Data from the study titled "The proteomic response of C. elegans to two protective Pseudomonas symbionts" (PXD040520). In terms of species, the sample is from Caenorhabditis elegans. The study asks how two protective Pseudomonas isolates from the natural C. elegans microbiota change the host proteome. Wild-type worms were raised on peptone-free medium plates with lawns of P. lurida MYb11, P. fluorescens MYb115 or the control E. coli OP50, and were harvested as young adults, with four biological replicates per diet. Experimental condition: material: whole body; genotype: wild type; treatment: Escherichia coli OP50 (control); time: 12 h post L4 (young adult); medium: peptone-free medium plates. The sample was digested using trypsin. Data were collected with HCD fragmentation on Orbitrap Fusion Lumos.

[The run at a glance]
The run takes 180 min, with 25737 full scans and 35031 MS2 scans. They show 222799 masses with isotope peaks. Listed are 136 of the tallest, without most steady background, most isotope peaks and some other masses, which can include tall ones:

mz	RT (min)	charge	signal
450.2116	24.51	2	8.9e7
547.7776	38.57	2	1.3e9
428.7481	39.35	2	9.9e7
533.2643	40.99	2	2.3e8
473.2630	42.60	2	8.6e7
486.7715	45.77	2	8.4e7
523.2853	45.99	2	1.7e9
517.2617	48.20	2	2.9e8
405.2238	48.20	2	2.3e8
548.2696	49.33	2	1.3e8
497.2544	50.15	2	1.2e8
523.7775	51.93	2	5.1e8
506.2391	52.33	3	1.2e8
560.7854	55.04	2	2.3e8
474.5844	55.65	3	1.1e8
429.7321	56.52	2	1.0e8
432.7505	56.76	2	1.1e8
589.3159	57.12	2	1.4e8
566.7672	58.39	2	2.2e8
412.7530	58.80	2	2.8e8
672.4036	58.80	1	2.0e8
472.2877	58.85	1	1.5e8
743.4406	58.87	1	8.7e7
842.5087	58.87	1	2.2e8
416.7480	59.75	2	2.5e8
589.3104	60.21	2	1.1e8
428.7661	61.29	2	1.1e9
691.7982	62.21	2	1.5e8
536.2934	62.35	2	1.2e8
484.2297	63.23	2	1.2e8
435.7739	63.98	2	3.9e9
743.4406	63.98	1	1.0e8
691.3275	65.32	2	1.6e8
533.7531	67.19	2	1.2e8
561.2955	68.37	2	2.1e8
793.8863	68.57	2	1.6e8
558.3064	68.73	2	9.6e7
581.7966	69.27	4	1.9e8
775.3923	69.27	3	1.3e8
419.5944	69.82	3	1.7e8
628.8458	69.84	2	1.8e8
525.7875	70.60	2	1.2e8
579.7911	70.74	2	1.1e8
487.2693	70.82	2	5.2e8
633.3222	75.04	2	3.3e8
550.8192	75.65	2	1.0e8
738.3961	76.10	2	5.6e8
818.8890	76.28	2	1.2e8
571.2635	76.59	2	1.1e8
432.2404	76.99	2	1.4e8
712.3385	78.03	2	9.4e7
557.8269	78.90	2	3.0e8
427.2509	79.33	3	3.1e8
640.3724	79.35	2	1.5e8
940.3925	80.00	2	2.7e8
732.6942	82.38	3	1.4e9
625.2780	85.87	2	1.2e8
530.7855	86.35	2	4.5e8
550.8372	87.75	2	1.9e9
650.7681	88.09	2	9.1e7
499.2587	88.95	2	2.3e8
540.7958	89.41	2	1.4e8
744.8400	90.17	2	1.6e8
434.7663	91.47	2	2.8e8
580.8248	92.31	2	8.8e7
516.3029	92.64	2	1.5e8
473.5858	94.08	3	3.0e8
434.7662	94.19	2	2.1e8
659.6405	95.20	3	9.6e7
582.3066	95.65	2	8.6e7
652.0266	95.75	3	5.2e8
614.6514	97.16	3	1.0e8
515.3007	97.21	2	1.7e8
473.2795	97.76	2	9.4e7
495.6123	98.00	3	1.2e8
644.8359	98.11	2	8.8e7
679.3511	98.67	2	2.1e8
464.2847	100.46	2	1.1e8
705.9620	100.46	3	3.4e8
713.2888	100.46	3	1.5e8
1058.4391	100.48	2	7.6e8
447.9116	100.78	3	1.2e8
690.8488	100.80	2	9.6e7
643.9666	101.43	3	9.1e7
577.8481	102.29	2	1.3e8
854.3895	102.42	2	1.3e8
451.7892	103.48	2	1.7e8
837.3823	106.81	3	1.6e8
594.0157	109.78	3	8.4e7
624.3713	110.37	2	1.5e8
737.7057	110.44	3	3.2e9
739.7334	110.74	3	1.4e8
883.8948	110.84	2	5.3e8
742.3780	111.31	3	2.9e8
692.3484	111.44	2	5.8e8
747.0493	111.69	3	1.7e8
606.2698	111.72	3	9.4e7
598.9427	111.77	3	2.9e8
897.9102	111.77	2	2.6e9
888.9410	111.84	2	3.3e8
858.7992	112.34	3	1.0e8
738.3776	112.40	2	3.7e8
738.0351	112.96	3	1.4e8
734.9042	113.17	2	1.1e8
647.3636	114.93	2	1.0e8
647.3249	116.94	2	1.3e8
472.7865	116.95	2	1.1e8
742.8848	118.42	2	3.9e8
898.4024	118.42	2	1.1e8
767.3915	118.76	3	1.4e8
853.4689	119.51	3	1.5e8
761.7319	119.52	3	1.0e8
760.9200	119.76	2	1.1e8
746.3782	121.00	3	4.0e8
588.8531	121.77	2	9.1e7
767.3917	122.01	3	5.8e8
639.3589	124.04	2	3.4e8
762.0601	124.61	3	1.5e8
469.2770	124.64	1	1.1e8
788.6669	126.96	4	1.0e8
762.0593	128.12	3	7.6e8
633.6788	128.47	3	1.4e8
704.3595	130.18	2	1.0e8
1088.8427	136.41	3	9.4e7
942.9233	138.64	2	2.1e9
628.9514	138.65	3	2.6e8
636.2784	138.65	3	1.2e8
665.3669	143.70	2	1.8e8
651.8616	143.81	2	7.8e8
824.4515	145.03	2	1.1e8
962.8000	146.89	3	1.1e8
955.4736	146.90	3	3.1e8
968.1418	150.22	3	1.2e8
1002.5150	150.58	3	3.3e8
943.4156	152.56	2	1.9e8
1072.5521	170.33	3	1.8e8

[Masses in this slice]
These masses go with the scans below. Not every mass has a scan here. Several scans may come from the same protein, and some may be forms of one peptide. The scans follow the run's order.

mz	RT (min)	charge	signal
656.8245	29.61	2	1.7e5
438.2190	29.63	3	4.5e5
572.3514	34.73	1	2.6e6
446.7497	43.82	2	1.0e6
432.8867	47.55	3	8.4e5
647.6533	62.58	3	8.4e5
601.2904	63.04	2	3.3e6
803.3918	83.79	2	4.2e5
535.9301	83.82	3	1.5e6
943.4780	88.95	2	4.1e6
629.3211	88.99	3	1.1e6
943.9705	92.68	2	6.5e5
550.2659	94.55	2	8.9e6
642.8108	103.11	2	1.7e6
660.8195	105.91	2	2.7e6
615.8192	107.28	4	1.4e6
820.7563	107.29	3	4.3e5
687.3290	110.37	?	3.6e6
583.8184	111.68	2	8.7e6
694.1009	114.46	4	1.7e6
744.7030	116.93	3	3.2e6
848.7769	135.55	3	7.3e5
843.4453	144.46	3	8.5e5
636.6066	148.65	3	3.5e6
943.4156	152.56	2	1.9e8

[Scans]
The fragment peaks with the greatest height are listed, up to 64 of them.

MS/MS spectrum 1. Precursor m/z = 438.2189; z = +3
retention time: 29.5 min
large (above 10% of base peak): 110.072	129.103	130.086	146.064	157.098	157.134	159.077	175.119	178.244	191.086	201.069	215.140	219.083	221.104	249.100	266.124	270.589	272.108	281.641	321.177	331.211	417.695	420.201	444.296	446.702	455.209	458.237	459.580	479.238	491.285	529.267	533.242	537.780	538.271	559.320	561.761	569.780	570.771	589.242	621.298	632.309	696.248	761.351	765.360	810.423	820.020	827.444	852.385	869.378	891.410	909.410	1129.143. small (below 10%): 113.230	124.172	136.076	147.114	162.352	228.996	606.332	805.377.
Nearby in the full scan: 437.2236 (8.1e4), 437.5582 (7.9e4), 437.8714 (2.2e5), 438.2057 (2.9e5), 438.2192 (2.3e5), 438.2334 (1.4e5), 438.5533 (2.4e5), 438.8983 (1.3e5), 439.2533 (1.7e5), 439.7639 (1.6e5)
Shortlist:
1. GVQHGM[Oxidation]QDIGVR (confidence 0.99)
Ion assignments: 110.072 [immonium H]; 129.103 [a2]; 157.098 [b2]; 175.119 [y1]; 331.211 [y3]; 444.296 [y4]; 479.238 [b5]; 559.320 [y5]; 569.780 [b11^2]; 827.444 [y8-CH4SO]

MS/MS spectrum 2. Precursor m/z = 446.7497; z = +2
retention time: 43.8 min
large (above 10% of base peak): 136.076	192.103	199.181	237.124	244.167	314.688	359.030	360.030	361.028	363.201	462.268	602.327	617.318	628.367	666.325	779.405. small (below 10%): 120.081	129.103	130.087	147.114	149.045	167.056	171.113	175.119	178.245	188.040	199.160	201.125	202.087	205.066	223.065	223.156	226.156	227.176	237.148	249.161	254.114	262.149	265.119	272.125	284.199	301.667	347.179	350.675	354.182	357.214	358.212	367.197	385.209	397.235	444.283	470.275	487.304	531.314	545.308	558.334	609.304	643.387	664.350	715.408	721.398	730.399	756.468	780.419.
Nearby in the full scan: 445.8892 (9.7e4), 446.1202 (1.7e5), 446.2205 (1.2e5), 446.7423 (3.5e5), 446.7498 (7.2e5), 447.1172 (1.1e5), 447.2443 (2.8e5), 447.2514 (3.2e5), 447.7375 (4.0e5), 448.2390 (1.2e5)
Shortlist:
1. LIGM[Oxidation]VTSR (confidence 0.99)
Ion assignments: 175.119 [y1]; 199.181 [a2]; 227.176 [b2]; 262.149 [y2]; 284.199 [b3]; 363.201 [y3]; 462.268 [y4]; 545.308 [y5-CH4SO]; 602.327 [y6-CH4SO]; 609.304 [y5]; 666.325 [y6]; 715.408 [y7-CH4SO]; 779.405 [y7]

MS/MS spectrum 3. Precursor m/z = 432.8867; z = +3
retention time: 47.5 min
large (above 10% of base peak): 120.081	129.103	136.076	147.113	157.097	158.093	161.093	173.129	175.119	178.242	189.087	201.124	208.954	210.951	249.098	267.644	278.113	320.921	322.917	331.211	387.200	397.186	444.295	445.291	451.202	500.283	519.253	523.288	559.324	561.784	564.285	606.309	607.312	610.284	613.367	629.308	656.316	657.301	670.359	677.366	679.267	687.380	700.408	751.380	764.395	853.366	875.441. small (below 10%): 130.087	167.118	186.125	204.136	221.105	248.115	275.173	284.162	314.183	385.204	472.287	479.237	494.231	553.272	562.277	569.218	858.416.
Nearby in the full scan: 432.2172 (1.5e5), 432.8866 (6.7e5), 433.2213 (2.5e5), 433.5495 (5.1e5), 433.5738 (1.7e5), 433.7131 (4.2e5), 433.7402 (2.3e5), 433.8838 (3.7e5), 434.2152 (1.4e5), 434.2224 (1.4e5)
Against scan 1, this peptide measures about 16.00 Da lighter. Recurring here: that scan's b2, b5, y1, y3, y4 and y5.
Shortlist:
1. GVQHGMQDIGVR (confidence 0.99)
Ion assignments: 129.103 [a2]; 157.097 [b2]; 158.093 [y1-NH3]; 175.119 [y1]; 314.183 [y3-NH3]; 331.211 [y3]; 444.295 [y4]; 479.237 [b5]; 559.324 [y5]; 561.784 [y10-H2O^2]; 562.277 [y10-NH3^2]; 610.284 [b6]; 670.359 [y6-NH3]; 687.380 [y6]; 853.366 [b8]; 858.416 [y8-NH3]; 875.441 [y8]

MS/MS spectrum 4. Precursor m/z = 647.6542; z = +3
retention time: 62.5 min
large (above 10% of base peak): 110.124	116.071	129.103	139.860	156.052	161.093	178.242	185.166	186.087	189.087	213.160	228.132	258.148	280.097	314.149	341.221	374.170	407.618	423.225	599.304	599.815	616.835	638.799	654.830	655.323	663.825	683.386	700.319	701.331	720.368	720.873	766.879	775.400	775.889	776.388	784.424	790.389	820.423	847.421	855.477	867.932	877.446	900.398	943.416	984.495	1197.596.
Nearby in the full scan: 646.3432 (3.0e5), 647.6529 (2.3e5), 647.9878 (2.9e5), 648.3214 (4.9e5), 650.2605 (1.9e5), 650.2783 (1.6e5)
Shortlist:
1. STNAQLEGGVHSLHSFEK (confidence 0.90)
Ion assignments: 129.103 [y1-H2O]; 161.093 [a2]; 189.087 [b2]; 258.148 [y2-H2O]; 314.149 [NAQ internal]; 374.170 [b4]; 423.225 [y3]; 599.304 [y11^2]; 654.830 [y12-H2O^2]; 663.825 [y12^2]; 720.368 [y13^2]; 720.873 [y13^2+i]; 775.400 [y14-H2O^2]; 775.889 [y14-NH3^2]; 776.388 [y14-NH3^2+i]; 847.421 [y7]; 867.932 [y16-H2O^2]; 984.495 [y8]; 1197.596 [y11]

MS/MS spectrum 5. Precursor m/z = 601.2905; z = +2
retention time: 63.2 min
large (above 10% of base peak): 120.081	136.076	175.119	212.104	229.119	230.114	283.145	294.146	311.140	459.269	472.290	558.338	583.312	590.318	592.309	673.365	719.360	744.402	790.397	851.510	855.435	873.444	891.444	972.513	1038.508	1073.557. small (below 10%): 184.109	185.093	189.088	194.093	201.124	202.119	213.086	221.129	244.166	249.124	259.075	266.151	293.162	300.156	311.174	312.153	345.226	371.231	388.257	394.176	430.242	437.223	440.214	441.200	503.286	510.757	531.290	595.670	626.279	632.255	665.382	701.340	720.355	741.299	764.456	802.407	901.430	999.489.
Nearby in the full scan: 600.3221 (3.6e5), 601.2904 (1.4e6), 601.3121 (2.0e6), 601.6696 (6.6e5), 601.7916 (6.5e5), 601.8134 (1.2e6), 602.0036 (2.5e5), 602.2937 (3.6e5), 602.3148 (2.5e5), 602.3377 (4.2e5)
Shortlist:
1. YFTAESDQIK (confidence 0.99)
Ion assignments: 120.081 [immonium F]; 136.076 [immonium Y]; 221.129 [FT-CO internal]; 249.124 [FT internal]; 283.145 [a2]; 311.140 [b2]; 371.231 [y3-NH3]; 388.257 [y3]; 394.176 [b3-H2O]; 437.223 [y8-H2O^2]; 503.286 [y4]; 510.757 [y9-H2O^2]; 590.318 [y5]; 719.360 [y6]; 790.397 [y7]; 891.444 [y8]; 1038.508 [y9]

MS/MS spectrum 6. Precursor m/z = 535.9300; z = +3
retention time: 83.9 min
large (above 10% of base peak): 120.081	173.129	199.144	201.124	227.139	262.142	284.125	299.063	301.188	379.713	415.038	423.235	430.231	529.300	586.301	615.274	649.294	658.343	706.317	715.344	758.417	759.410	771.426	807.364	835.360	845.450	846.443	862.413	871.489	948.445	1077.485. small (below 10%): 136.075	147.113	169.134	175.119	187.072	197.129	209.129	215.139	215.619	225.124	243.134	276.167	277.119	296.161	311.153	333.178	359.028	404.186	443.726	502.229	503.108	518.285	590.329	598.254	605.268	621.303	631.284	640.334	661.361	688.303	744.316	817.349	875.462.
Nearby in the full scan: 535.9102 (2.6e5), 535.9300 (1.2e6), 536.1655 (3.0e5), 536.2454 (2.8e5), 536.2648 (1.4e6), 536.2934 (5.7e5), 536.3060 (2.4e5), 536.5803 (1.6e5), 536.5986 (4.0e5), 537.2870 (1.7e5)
Shortlist:
1. ERDTFGELEVPADK (confidence 0.99)
Ion assignments: 120.081 [immonium F]; 147.113 [y1]; 169.134 [VP-CO internal]; 187.072 [GE internal]; 197.129 [VP internal]; 215.139 [EL-CO internal]; 215.619 [y4^2]; 225.124 [EL-H2O internal]; 243.134 [EL internal]; 262.142 [y2]; 284.125 [PAD internal]; 333.178 [y3]; 430.231 [y4]; 502.229 [b4]; 529.300 [y5]; 621.303 [a5]; 631.284 [b5-H2O]; 640.334 [y6-H2O]; 649.294 [b5]; 658.343 [y6]; 688.303 [b6-H2O]; 706.317 [b6]; 771.426 [y7]; 807.364 [a7]; 817.349 [b7-H2O]; 835.360 [b7]; 948.445 [b8]; 1077.485 [b9]

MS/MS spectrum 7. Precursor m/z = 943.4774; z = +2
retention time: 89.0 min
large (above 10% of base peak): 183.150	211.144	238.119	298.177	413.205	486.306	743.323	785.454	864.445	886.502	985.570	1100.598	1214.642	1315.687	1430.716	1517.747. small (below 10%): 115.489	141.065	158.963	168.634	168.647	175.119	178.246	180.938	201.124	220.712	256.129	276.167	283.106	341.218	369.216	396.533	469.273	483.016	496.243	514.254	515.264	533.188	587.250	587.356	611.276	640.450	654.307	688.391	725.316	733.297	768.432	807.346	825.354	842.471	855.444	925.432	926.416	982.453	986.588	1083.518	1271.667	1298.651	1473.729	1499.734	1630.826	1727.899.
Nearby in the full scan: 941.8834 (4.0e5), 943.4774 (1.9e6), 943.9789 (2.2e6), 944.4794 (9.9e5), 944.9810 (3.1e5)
Shortlist:
1. GTPISDTNDVTPTTPITR (confidence 0.99)
Ion assignments: 141.065 [b2-H2O]; 175.119 [y1]; 183.150 [PI-CO internal]; 201.124 [IS internal]; 211.144 [PI internal]; 238.119 [b3-H2O]; 256.129 [b3]; 276.167 [y2]; 298.177 [PIS internal]; 341.218 [a4]; 369.216 [b4]; 413.205 [PISD internal]; 486.306 [y4]; 514.254 [PISDT internal]; 587.356 [y5]; 654.307 [b7-H2O]; 768.432 [y7-NH3]; 785.454 [y7]; 855.444 [y16-H2O^2]; 864.445 [y16^2]; 886.502 [y8]; 982.453 [b10-H2O]; 985.570 [y9]; 1100.598 [y10]; 1214.642 [y11]; 1298.651 [y12-NH3]; 1315.687 [y12]; 1430.716 [y13]; 1499.734 [y14-H2O]; 1517.747 [y14]; 1630.826 [y15]; 1727.899 [y16]

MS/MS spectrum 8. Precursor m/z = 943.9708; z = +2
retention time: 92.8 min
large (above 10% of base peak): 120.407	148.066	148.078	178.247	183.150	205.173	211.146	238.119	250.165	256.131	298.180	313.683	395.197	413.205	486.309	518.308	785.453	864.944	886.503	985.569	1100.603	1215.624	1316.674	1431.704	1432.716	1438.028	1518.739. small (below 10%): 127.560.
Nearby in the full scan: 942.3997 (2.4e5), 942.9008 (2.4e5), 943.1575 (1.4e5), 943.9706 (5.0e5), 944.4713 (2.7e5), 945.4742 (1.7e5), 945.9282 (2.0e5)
Compared with scan 7, this peptide measures about 0.99 Da heavier. Shared peaks include that scan's b3, y4, y7, y8, y9 and y10. Moved by the same mass, divided by the ion's charge: that scan's y11 to 1215.624, y12 to 1316.674, y13 to 1431.704, y14 to 1518.739, y16^2 to 864.944.
Shortlist:
1. GTPISDTN[Deamidated]DVTPTTPITR (confidence 0.99)
Ion assignments: 183.150 [PI-CO internal]; 211.146 [PI internal]; 238.119 [b3-H2O]; 256.131 [b3]; 298.180 [PIS internal]; 413.205 [PISD internal]; 486.309 [y4]; 785.453 [y7]; 864.944 [y16^2]; 886.503 [y8]; 985.569 [y9]; 1100.603 [y10]; 1215.624 [y11]; 1316.674 [y12]; 1431.704 [y13]; 1432.716 [y13+i]; 1518.739 [y14]

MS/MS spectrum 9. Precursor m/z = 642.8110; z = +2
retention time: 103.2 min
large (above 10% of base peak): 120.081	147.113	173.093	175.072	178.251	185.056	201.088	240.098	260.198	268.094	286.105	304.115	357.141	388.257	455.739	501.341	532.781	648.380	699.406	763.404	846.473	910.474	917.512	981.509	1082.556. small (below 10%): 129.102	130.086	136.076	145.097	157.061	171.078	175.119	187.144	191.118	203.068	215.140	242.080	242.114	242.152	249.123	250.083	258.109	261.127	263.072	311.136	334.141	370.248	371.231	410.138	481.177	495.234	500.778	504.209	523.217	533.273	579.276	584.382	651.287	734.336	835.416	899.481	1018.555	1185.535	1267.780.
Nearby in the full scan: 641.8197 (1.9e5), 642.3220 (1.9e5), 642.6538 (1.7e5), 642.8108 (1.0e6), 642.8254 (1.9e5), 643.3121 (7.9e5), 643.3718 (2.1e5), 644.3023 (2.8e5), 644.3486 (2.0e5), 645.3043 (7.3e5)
Shortlist:
1. DSTAFDM[Oxidation]IQIK (confidence 0.99)
Ion assignments: 120.081 [immonium F]; 129.102 [y1-H2O]; 130.086 [y1-NH3]; 145.097 [TA-CO internal]; 147.113 [y1]; 173.093 [TA internal]; 175.072 [a2]; 185.056 [b2-H2O]; 203.068 [b2]; 242.152 [IQ internal]; 260.198 [y2]; 261.127 [M[Oxidation]I internal]; 263.072 [DM[Oxidation] internal]; 286.105 [b3-H2O]; 304.115 [b3]; 334.141 [AFD internal]; 357.141 [b4-H2O]; 370.248 [y3-H2O]; 371.231 [y3-NH3]; 388.257 [y3]; 410.138 [FDM[Oxidation] internal]; 455.739 [y7^2]; 481.177 [AFDM[Oxidation] internal]; 501.341 [y4]; 504.209 [b5-H2O]; 532.781 [y9-H2O^2]; 533.273 [y9-NH3^2]; 584.382 [y5-CH4SO]; 648.380 [y5]; 699.406 [y6-CH4SO]; 763.404 [y6]; 846.473 [y7-CH4SO]; 910.474 [y7]; 917.512 [y8-CH4SO]; 981.509 [y8]; 1018.555 [y9-CH4SO]; 1082.556 [y9]

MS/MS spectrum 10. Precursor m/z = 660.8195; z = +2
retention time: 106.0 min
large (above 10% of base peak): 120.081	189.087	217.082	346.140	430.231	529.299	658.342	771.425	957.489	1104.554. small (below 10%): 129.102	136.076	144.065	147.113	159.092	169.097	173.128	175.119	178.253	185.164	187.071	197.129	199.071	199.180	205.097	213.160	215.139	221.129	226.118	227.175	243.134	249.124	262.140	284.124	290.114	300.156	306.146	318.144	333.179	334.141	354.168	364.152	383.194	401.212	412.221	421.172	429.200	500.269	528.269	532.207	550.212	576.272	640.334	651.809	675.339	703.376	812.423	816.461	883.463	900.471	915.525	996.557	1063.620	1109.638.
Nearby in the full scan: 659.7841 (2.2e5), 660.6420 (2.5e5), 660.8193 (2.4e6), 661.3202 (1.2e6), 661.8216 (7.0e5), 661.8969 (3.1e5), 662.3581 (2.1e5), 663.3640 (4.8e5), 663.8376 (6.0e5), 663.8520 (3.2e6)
Against scan 6, the neutral mass is about 285.14 Da lighter. The peaks in common include scan 6's y1, y2, y3, y4, y5, y6 and y7. Moved by the same mass: that scan's b4 to 217.082 (b2 here), b5 to 364.152 (b3 here), b6 to 421.172 (b4 here), b7 to 550.212 (b5 here).
Shortlist:
1. DTFGELEVPADK (confidence 0.99)
Ion assignments: 120.081 [immonium F]; 129.102 [y1-H2O]; 147.113 [y1]; 169.097 [PA internal]; 187.071 [GE internal]; 189.087 [a2]; 197.129 [VP internal]; 199.071 [b2-H2O]; 205.097 [FG internal]; 215.139 [EL-CO internal]; 217.082 [b2]; 221.129 [TF-CO internal]; 243.134 [EL internal]; 249.124 [TF internal]; 262.140 [y2]; 284.124 [PAD internal]; 300.156 [GEL internal]; 306.146 [TFG internal]; 333.179 [y3]; 334.141 [FGE internal]; 346.140 [b3-H2O]; 364.152 [b3]; 383.194 [VPAD internal]; 412.221 [y4-H2O]; 421.172 [b4]; 429.200 [GELE internal]; 430.231 [y4]; 529.299 [y5]; 532.207 [b5-H2O]; 550.212 [b5]; 640.334 [y6-H2O]; 651.809 [prec-H2O^2]; 658.342 [y6]; 771.425 [y7]; 900.471 [y8]; 957.489 [y9]; 1104.554 [y10]

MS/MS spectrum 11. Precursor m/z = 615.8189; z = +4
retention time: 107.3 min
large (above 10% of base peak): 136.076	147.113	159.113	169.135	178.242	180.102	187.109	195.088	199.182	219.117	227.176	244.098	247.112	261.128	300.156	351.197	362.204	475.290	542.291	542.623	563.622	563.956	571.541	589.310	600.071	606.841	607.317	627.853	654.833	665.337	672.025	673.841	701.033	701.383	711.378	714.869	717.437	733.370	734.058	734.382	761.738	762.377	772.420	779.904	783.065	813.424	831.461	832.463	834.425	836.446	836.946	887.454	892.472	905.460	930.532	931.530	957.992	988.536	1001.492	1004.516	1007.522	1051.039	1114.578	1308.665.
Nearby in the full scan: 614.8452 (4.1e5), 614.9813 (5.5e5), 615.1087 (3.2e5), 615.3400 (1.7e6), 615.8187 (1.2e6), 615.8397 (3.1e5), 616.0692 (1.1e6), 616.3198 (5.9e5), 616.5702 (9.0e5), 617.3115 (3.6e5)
Shortlist:
1. IM[Oxidation]VSVDQLHLGHINDAPELSQK (confidence 0.99)
Ion assignments: 147.113 [y1]; 159.113 [VS-CO internal]; 187.109 [VS internal]; 195.088 [GH internal]; 219.117 [M[Oxidation]V-CO internal]; 247.112 [M[Oxidation]V internal]; 261.128 [b2]; 351.197 [y6^2]; 362.204 [y3]; 475.290 [y4]; 563.622 [b15^3]; 563.956 [b15^3+i]; 654.833 [y12^2]; 665.337 [b12-NH3^2]; 672.025 [y18^3]; 673.841 [b12^2]; 701.033 [y19^3]; 701.383 [y6]; 711.378 [y13^2]; 734.058 [y20^3]; 772.420 [y7]; 779.904 [y14^2]; 783.065 [y21^3]; 836.446 [y15^2]; 836.946 [y15^2+i]; 887.454 [y8]; 957.992 [y17^2]; 1001.492 [y9]; 1007.522 [y18^2]; 1051.039 [y19^2]; 1114.578 [y10]; 1308.665 [y12]

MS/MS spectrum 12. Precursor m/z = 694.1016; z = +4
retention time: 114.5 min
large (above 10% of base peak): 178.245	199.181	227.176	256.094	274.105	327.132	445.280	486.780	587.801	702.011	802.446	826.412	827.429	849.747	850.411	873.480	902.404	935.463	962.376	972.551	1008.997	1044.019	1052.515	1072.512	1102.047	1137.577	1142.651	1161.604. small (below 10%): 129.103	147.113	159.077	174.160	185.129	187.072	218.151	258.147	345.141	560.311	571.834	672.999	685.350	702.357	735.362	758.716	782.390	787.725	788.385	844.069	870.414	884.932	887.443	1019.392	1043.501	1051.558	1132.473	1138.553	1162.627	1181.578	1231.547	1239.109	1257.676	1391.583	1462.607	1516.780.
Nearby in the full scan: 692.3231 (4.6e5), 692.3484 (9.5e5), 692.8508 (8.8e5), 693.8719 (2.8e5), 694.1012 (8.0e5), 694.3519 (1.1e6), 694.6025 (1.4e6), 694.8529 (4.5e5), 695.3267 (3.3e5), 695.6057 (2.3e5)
Shortlist:
1. LLADSAVSFTDHC[Carbamidomethyl]VDGIVANKDNIAK (confidence 0.99)
Ion assignments: 129.103 [y1-H2O]; 147.113 [y1]; 159.077 [SA internal]; 185.129 [LA internal]; 187.072 [AD internal]; 199.181 [a2]; 218.151 [y2]; 227.176 [b2]; 256.094 [ADS-H2O internal]; 258.147 [SAV internal]; 274.105 [ADS internal]; 345.141 [ADSA internal]; 445.280 [y4]; 486.780 [y9^2]; 560.311 [y5]; 571.834 [y11^2]; 672.999 [y18^3]; 702.011 [y19^3]; 758.716 [y21^3]; 787.725 [y22^3]; 802.446 [y7]; 827.429 [y15^2]; 849.747 [y24^3]; 873.480 [y8]; 884.932 [y16^2]; 887.443 [y25^3]; 935.463 [y17^2]; 972.551 [y9]; 1008.997 [y18^2]; 1043.501 [b20^2]; 1052.515 [y19^2]; 1102.047 [y20^2]; 1137.577 [y21^2]; 1142.651 [y11]; 1257.676 [y12]; 1516.780 [y14]

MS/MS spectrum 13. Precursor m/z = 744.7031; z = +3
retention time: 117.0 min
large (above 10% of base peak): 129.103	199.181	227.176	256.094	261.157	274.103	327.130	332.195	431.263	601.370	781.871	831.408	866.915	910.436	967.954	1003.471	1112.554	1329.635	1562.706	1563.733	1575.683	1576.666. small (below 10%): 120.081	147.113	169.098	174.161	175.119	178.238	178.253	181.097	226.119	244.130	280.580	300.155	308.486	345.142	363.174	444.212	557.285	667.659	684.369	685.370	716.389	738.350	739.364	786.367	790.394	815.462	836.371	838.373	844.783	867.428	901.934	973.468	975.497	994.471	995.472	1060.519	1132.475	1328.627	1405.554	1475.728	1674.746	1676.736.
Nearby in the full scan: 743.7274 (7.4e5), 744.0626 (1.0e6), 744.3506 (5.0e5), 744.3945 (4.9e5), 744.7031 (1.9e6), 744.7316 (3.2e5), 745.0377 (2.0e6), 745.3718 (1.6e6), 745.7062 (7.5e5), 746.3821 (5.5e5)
Compared with scan 12, this peptide measures about 541.29 Da lighter. Recurring here: scan 12's b2 and y1. Moved by the same mass: scan 12's y7 to 261.157 (y2 here), y8 to 332.195 (y3 here), y9 to 431.263 (y4 here), y11 to 601.370 (y6 here), y12 to 716.389 (y7 here).
Shortlist:
1. LLADSAVSFTDHC[Carbamidomethyl]VDGIVANK (confidence 0.99)
Ion assignments: 120.081 [immonium F]; 129.103 [y1-H2O]; 147.113 [y1]; 199.181 [a2]; 227.176 [b2]; 244.130 [y2-NH3]; 256.094 [ADS-H2O internal]; 261.157 [y2]; 274.103 [ADS internal]; 300.155 [LAD internal]; 332.195 [y3]; 345.142 [ADSA internal]; 431.263 [y4]; 601.370 [y6]; 716.389 [y7]; 738.350 [y13^2]; 781.871 [y14^2]; 815.462 [y8]; 831.408 [y15^2]; 866.915 [y16^2]; 901.934 [y17-NH3^2]; 910.436 [y17^2]; 967.954 [y18^2]; 975.497 [y9]; 994.471 [y19-H2O^2]; 1003.471 [y19^2]; 1112.554 [y10]; 1328.627 [y12]; 1329.635 [y12+i]

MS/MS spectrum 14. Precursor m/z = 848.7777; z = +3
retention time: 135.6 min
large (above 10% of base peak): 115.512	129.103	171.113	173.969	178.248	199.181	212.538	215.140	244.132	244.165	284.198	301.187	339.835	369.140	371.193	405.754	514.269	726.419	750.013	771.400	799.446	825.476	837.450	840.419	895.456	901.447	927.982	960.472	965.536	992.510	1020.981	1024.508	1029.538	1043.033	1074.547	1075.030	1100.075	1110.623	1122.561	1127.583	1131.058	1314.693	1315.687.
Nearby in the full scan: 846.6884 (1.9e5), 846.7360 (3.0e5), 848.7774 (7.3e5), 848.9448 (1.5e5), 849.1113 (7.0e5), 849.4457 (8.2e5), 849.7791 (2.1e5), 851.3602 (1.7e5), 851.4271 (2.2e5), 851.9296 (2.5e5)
Shortlist:
1. LGILTEEQFAQWVKPENM[Oxidation]LGPK (confidence 0.90)
Ion assignments: 129.103 [y1-H2O]; 171.113 [b2]; 244.165 [y2]; 284.198 [b3]; 301.187 [y3]; 837.450 [y8-CH4SO]; 901.447 [y8]; 965.536 [y9-CH4SO]; 992.510 [b17^2]; 1029.538 [y9]; 1122.561 [b19^2]; 1131.058 [y19^2]; 1314.693 [y11]

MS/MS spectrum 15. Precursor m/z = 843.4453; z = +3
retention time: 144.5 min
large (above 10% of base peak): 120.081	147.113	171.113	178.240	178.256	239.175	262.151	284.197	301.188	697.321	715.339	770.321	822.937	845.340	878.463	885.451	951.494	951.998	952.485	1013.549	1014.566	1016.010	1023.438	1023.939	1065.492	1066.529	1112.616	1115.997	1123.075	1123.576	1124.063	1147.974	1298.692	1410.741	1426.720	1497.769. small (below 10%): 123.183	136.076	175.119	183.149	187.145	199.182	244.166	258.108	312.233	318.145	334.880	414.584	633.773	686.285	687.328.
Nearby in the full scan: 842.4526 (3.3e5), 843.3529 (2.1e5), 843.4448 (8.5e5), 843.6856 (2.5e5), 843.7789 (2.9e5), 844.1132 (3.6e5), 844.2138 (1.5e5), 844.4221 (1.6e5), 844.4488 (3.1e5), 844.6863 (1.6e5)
Against scan 14, the neutral mass is about 16.00 Da lighter. Recurring here: that scan's b2, b3, y2 and y3. Moved by the same mass, divided by the ion's charge: that scan's y8 to 885.451, y9 to 1013.549, y11 to 1298.692, y19^2 to 1123.075.
Shortlist:
1. LGILTEEQFAQWVKPENMLGPK (confidence 0.99)
Ion assignments: 120.081 [immonium F]; 147.113 [y1]; 171.113 [b2]; 244.166 [y2]; 258.108 [EQ internal]; 284.197 [b3]; 301.188 [y3]; 822.937 [y14^2]; 878.463 [y15-NH3^2]; 885.451 [y8]; 951.494 [y16^2]; 951.998 [y16^2+i]; 1013.549 [y9]; 1016.010 [y17^2]; 1066.529 [y18^2]; 1112.616 [y10]; 1123.075 [y19^2]; 1123.576 [y19^2+i]; 1298.692 [y11]; 1497.769 [y13]

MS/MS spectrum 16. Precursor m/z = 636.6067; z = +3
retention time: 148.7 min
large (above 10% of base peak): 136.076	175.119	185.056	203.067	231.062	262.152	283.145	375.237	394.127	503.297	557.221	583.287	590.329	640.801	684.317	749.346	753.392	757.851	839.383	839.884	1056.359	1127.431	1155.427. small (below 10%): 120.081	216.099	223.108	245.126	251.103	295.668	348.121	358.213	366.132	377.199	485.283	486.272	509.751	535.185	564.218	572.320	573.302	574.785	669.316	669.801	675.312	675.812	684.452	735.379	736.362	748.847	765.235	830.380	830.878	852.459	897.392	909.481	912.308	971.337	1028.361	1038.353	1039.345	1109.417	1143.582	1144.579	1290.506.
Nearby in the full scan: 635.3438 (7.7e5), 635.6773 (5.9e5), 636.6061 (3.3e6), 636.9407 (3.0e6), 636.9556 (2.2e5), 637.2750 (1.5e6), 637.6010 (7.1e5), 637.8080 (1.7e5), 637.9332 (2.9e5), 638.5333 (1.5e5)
Shortlist: none found

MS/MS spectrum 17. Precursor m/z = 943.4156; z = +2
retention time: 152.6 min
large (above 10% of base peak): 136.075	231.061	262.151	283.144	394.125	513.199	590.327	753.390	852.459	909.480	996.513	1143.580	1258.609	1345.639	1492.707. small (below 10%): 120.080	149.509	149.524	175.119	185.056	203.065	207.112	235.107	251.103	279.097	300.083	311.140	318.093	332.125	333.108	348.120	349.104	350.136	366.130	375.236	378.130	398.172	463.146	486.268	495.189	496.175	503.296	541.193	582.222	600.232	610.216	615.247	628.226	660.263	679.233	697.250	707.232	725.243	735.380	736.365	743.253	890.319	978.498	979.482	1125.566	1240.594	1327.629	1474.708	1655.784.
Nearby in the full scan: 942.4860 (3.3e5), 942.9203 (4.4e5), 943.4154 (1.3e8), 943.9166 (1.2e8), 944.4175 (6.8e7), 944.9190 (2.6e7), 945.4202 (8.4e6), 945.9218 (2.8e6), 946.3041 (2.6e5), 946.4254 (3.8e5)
Shortlist: no reliable match

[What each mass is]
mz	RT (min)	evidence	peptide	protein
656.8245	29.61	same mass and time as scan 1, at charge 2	GVQHGM[Oxidation]QDIGVR	T22D1.3
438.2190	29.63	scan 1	GVQHGM[Oxidation]QDIGVR	T22D1.3
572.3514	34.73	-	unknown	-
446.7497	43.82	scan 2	LIGM[Oxidation]VTSR	T22D1.3
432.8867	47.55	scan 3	GVQHGMQDIGVR	T22D1.3
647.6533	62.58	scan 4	STNAQLEGGVHSLHSFEK	T22D1.3
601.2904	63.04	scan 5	YFTAESDQIK	T22D1.3
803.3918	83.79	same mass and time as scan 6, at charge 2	ERDTFGELEVPADK	fum-1
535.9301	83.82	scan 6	ERDTFGELEVPADK	fum-1
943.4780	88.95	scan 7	GTPISDTNDVTPTTPITR	T22D1.3
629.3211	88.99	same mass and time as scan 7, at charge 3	GTPISDTNDVTPTTPITR	T22D1.3
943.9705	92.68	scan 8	GTPISDTN[Deamidated]DVTPTTPITR	T22D1.3
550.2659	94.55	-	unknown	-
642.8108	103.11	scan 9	DSTAFDM[Oxidation]IQIK	T22D1.3
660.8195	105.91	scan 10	DTFGELEVPADK	fum-1
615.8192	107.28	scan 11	IM[Oxidation]VSVDQLHLGHINDAPELSQK	T22D1.3
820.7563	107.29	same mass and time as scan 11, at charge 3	IM[Oxidation]VSVDQLHLGHINDAPELSQK	T22D1.3
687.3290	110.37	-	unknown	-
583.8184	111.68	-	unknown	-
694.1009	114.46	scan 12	LLADSAVSFTDHC[Carbamidomethyl]VDGIVANKDNIAK	fum-1
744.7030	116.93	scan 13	LLADSAVSFTDHC[Carbamidomethyl]VDGIVANK	fum-1
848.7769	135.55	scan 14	LGILTEEQFAQWVKPENM[Oxidation]LGPK	fum-1
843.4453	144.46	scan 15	LGILTEEQFAQWVKPENMLGPK	fum-1
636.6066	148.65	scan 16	unknown	-
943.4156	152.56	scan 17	unknown	-

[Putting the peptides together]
- Scans 1, 2, 3, 4, 5, 7, 8, 9 and 11: 7 peptides of Inosine-5'-monophosphate dehydrogenase (T22D1.3, Q9GZH3). These scans cover residues 127-137, 157-164, 178-217, 449-458, 483-494 and 514-531 of its 534 residues.
- Scans 6, 10, 12, 13, 14 and 15: 5 peptides of Probable fumarate hydratase, mitochondrial (fum-1, O17214). These scans cover residues 44-57, 413-438 and 480-501 of its 501 residues.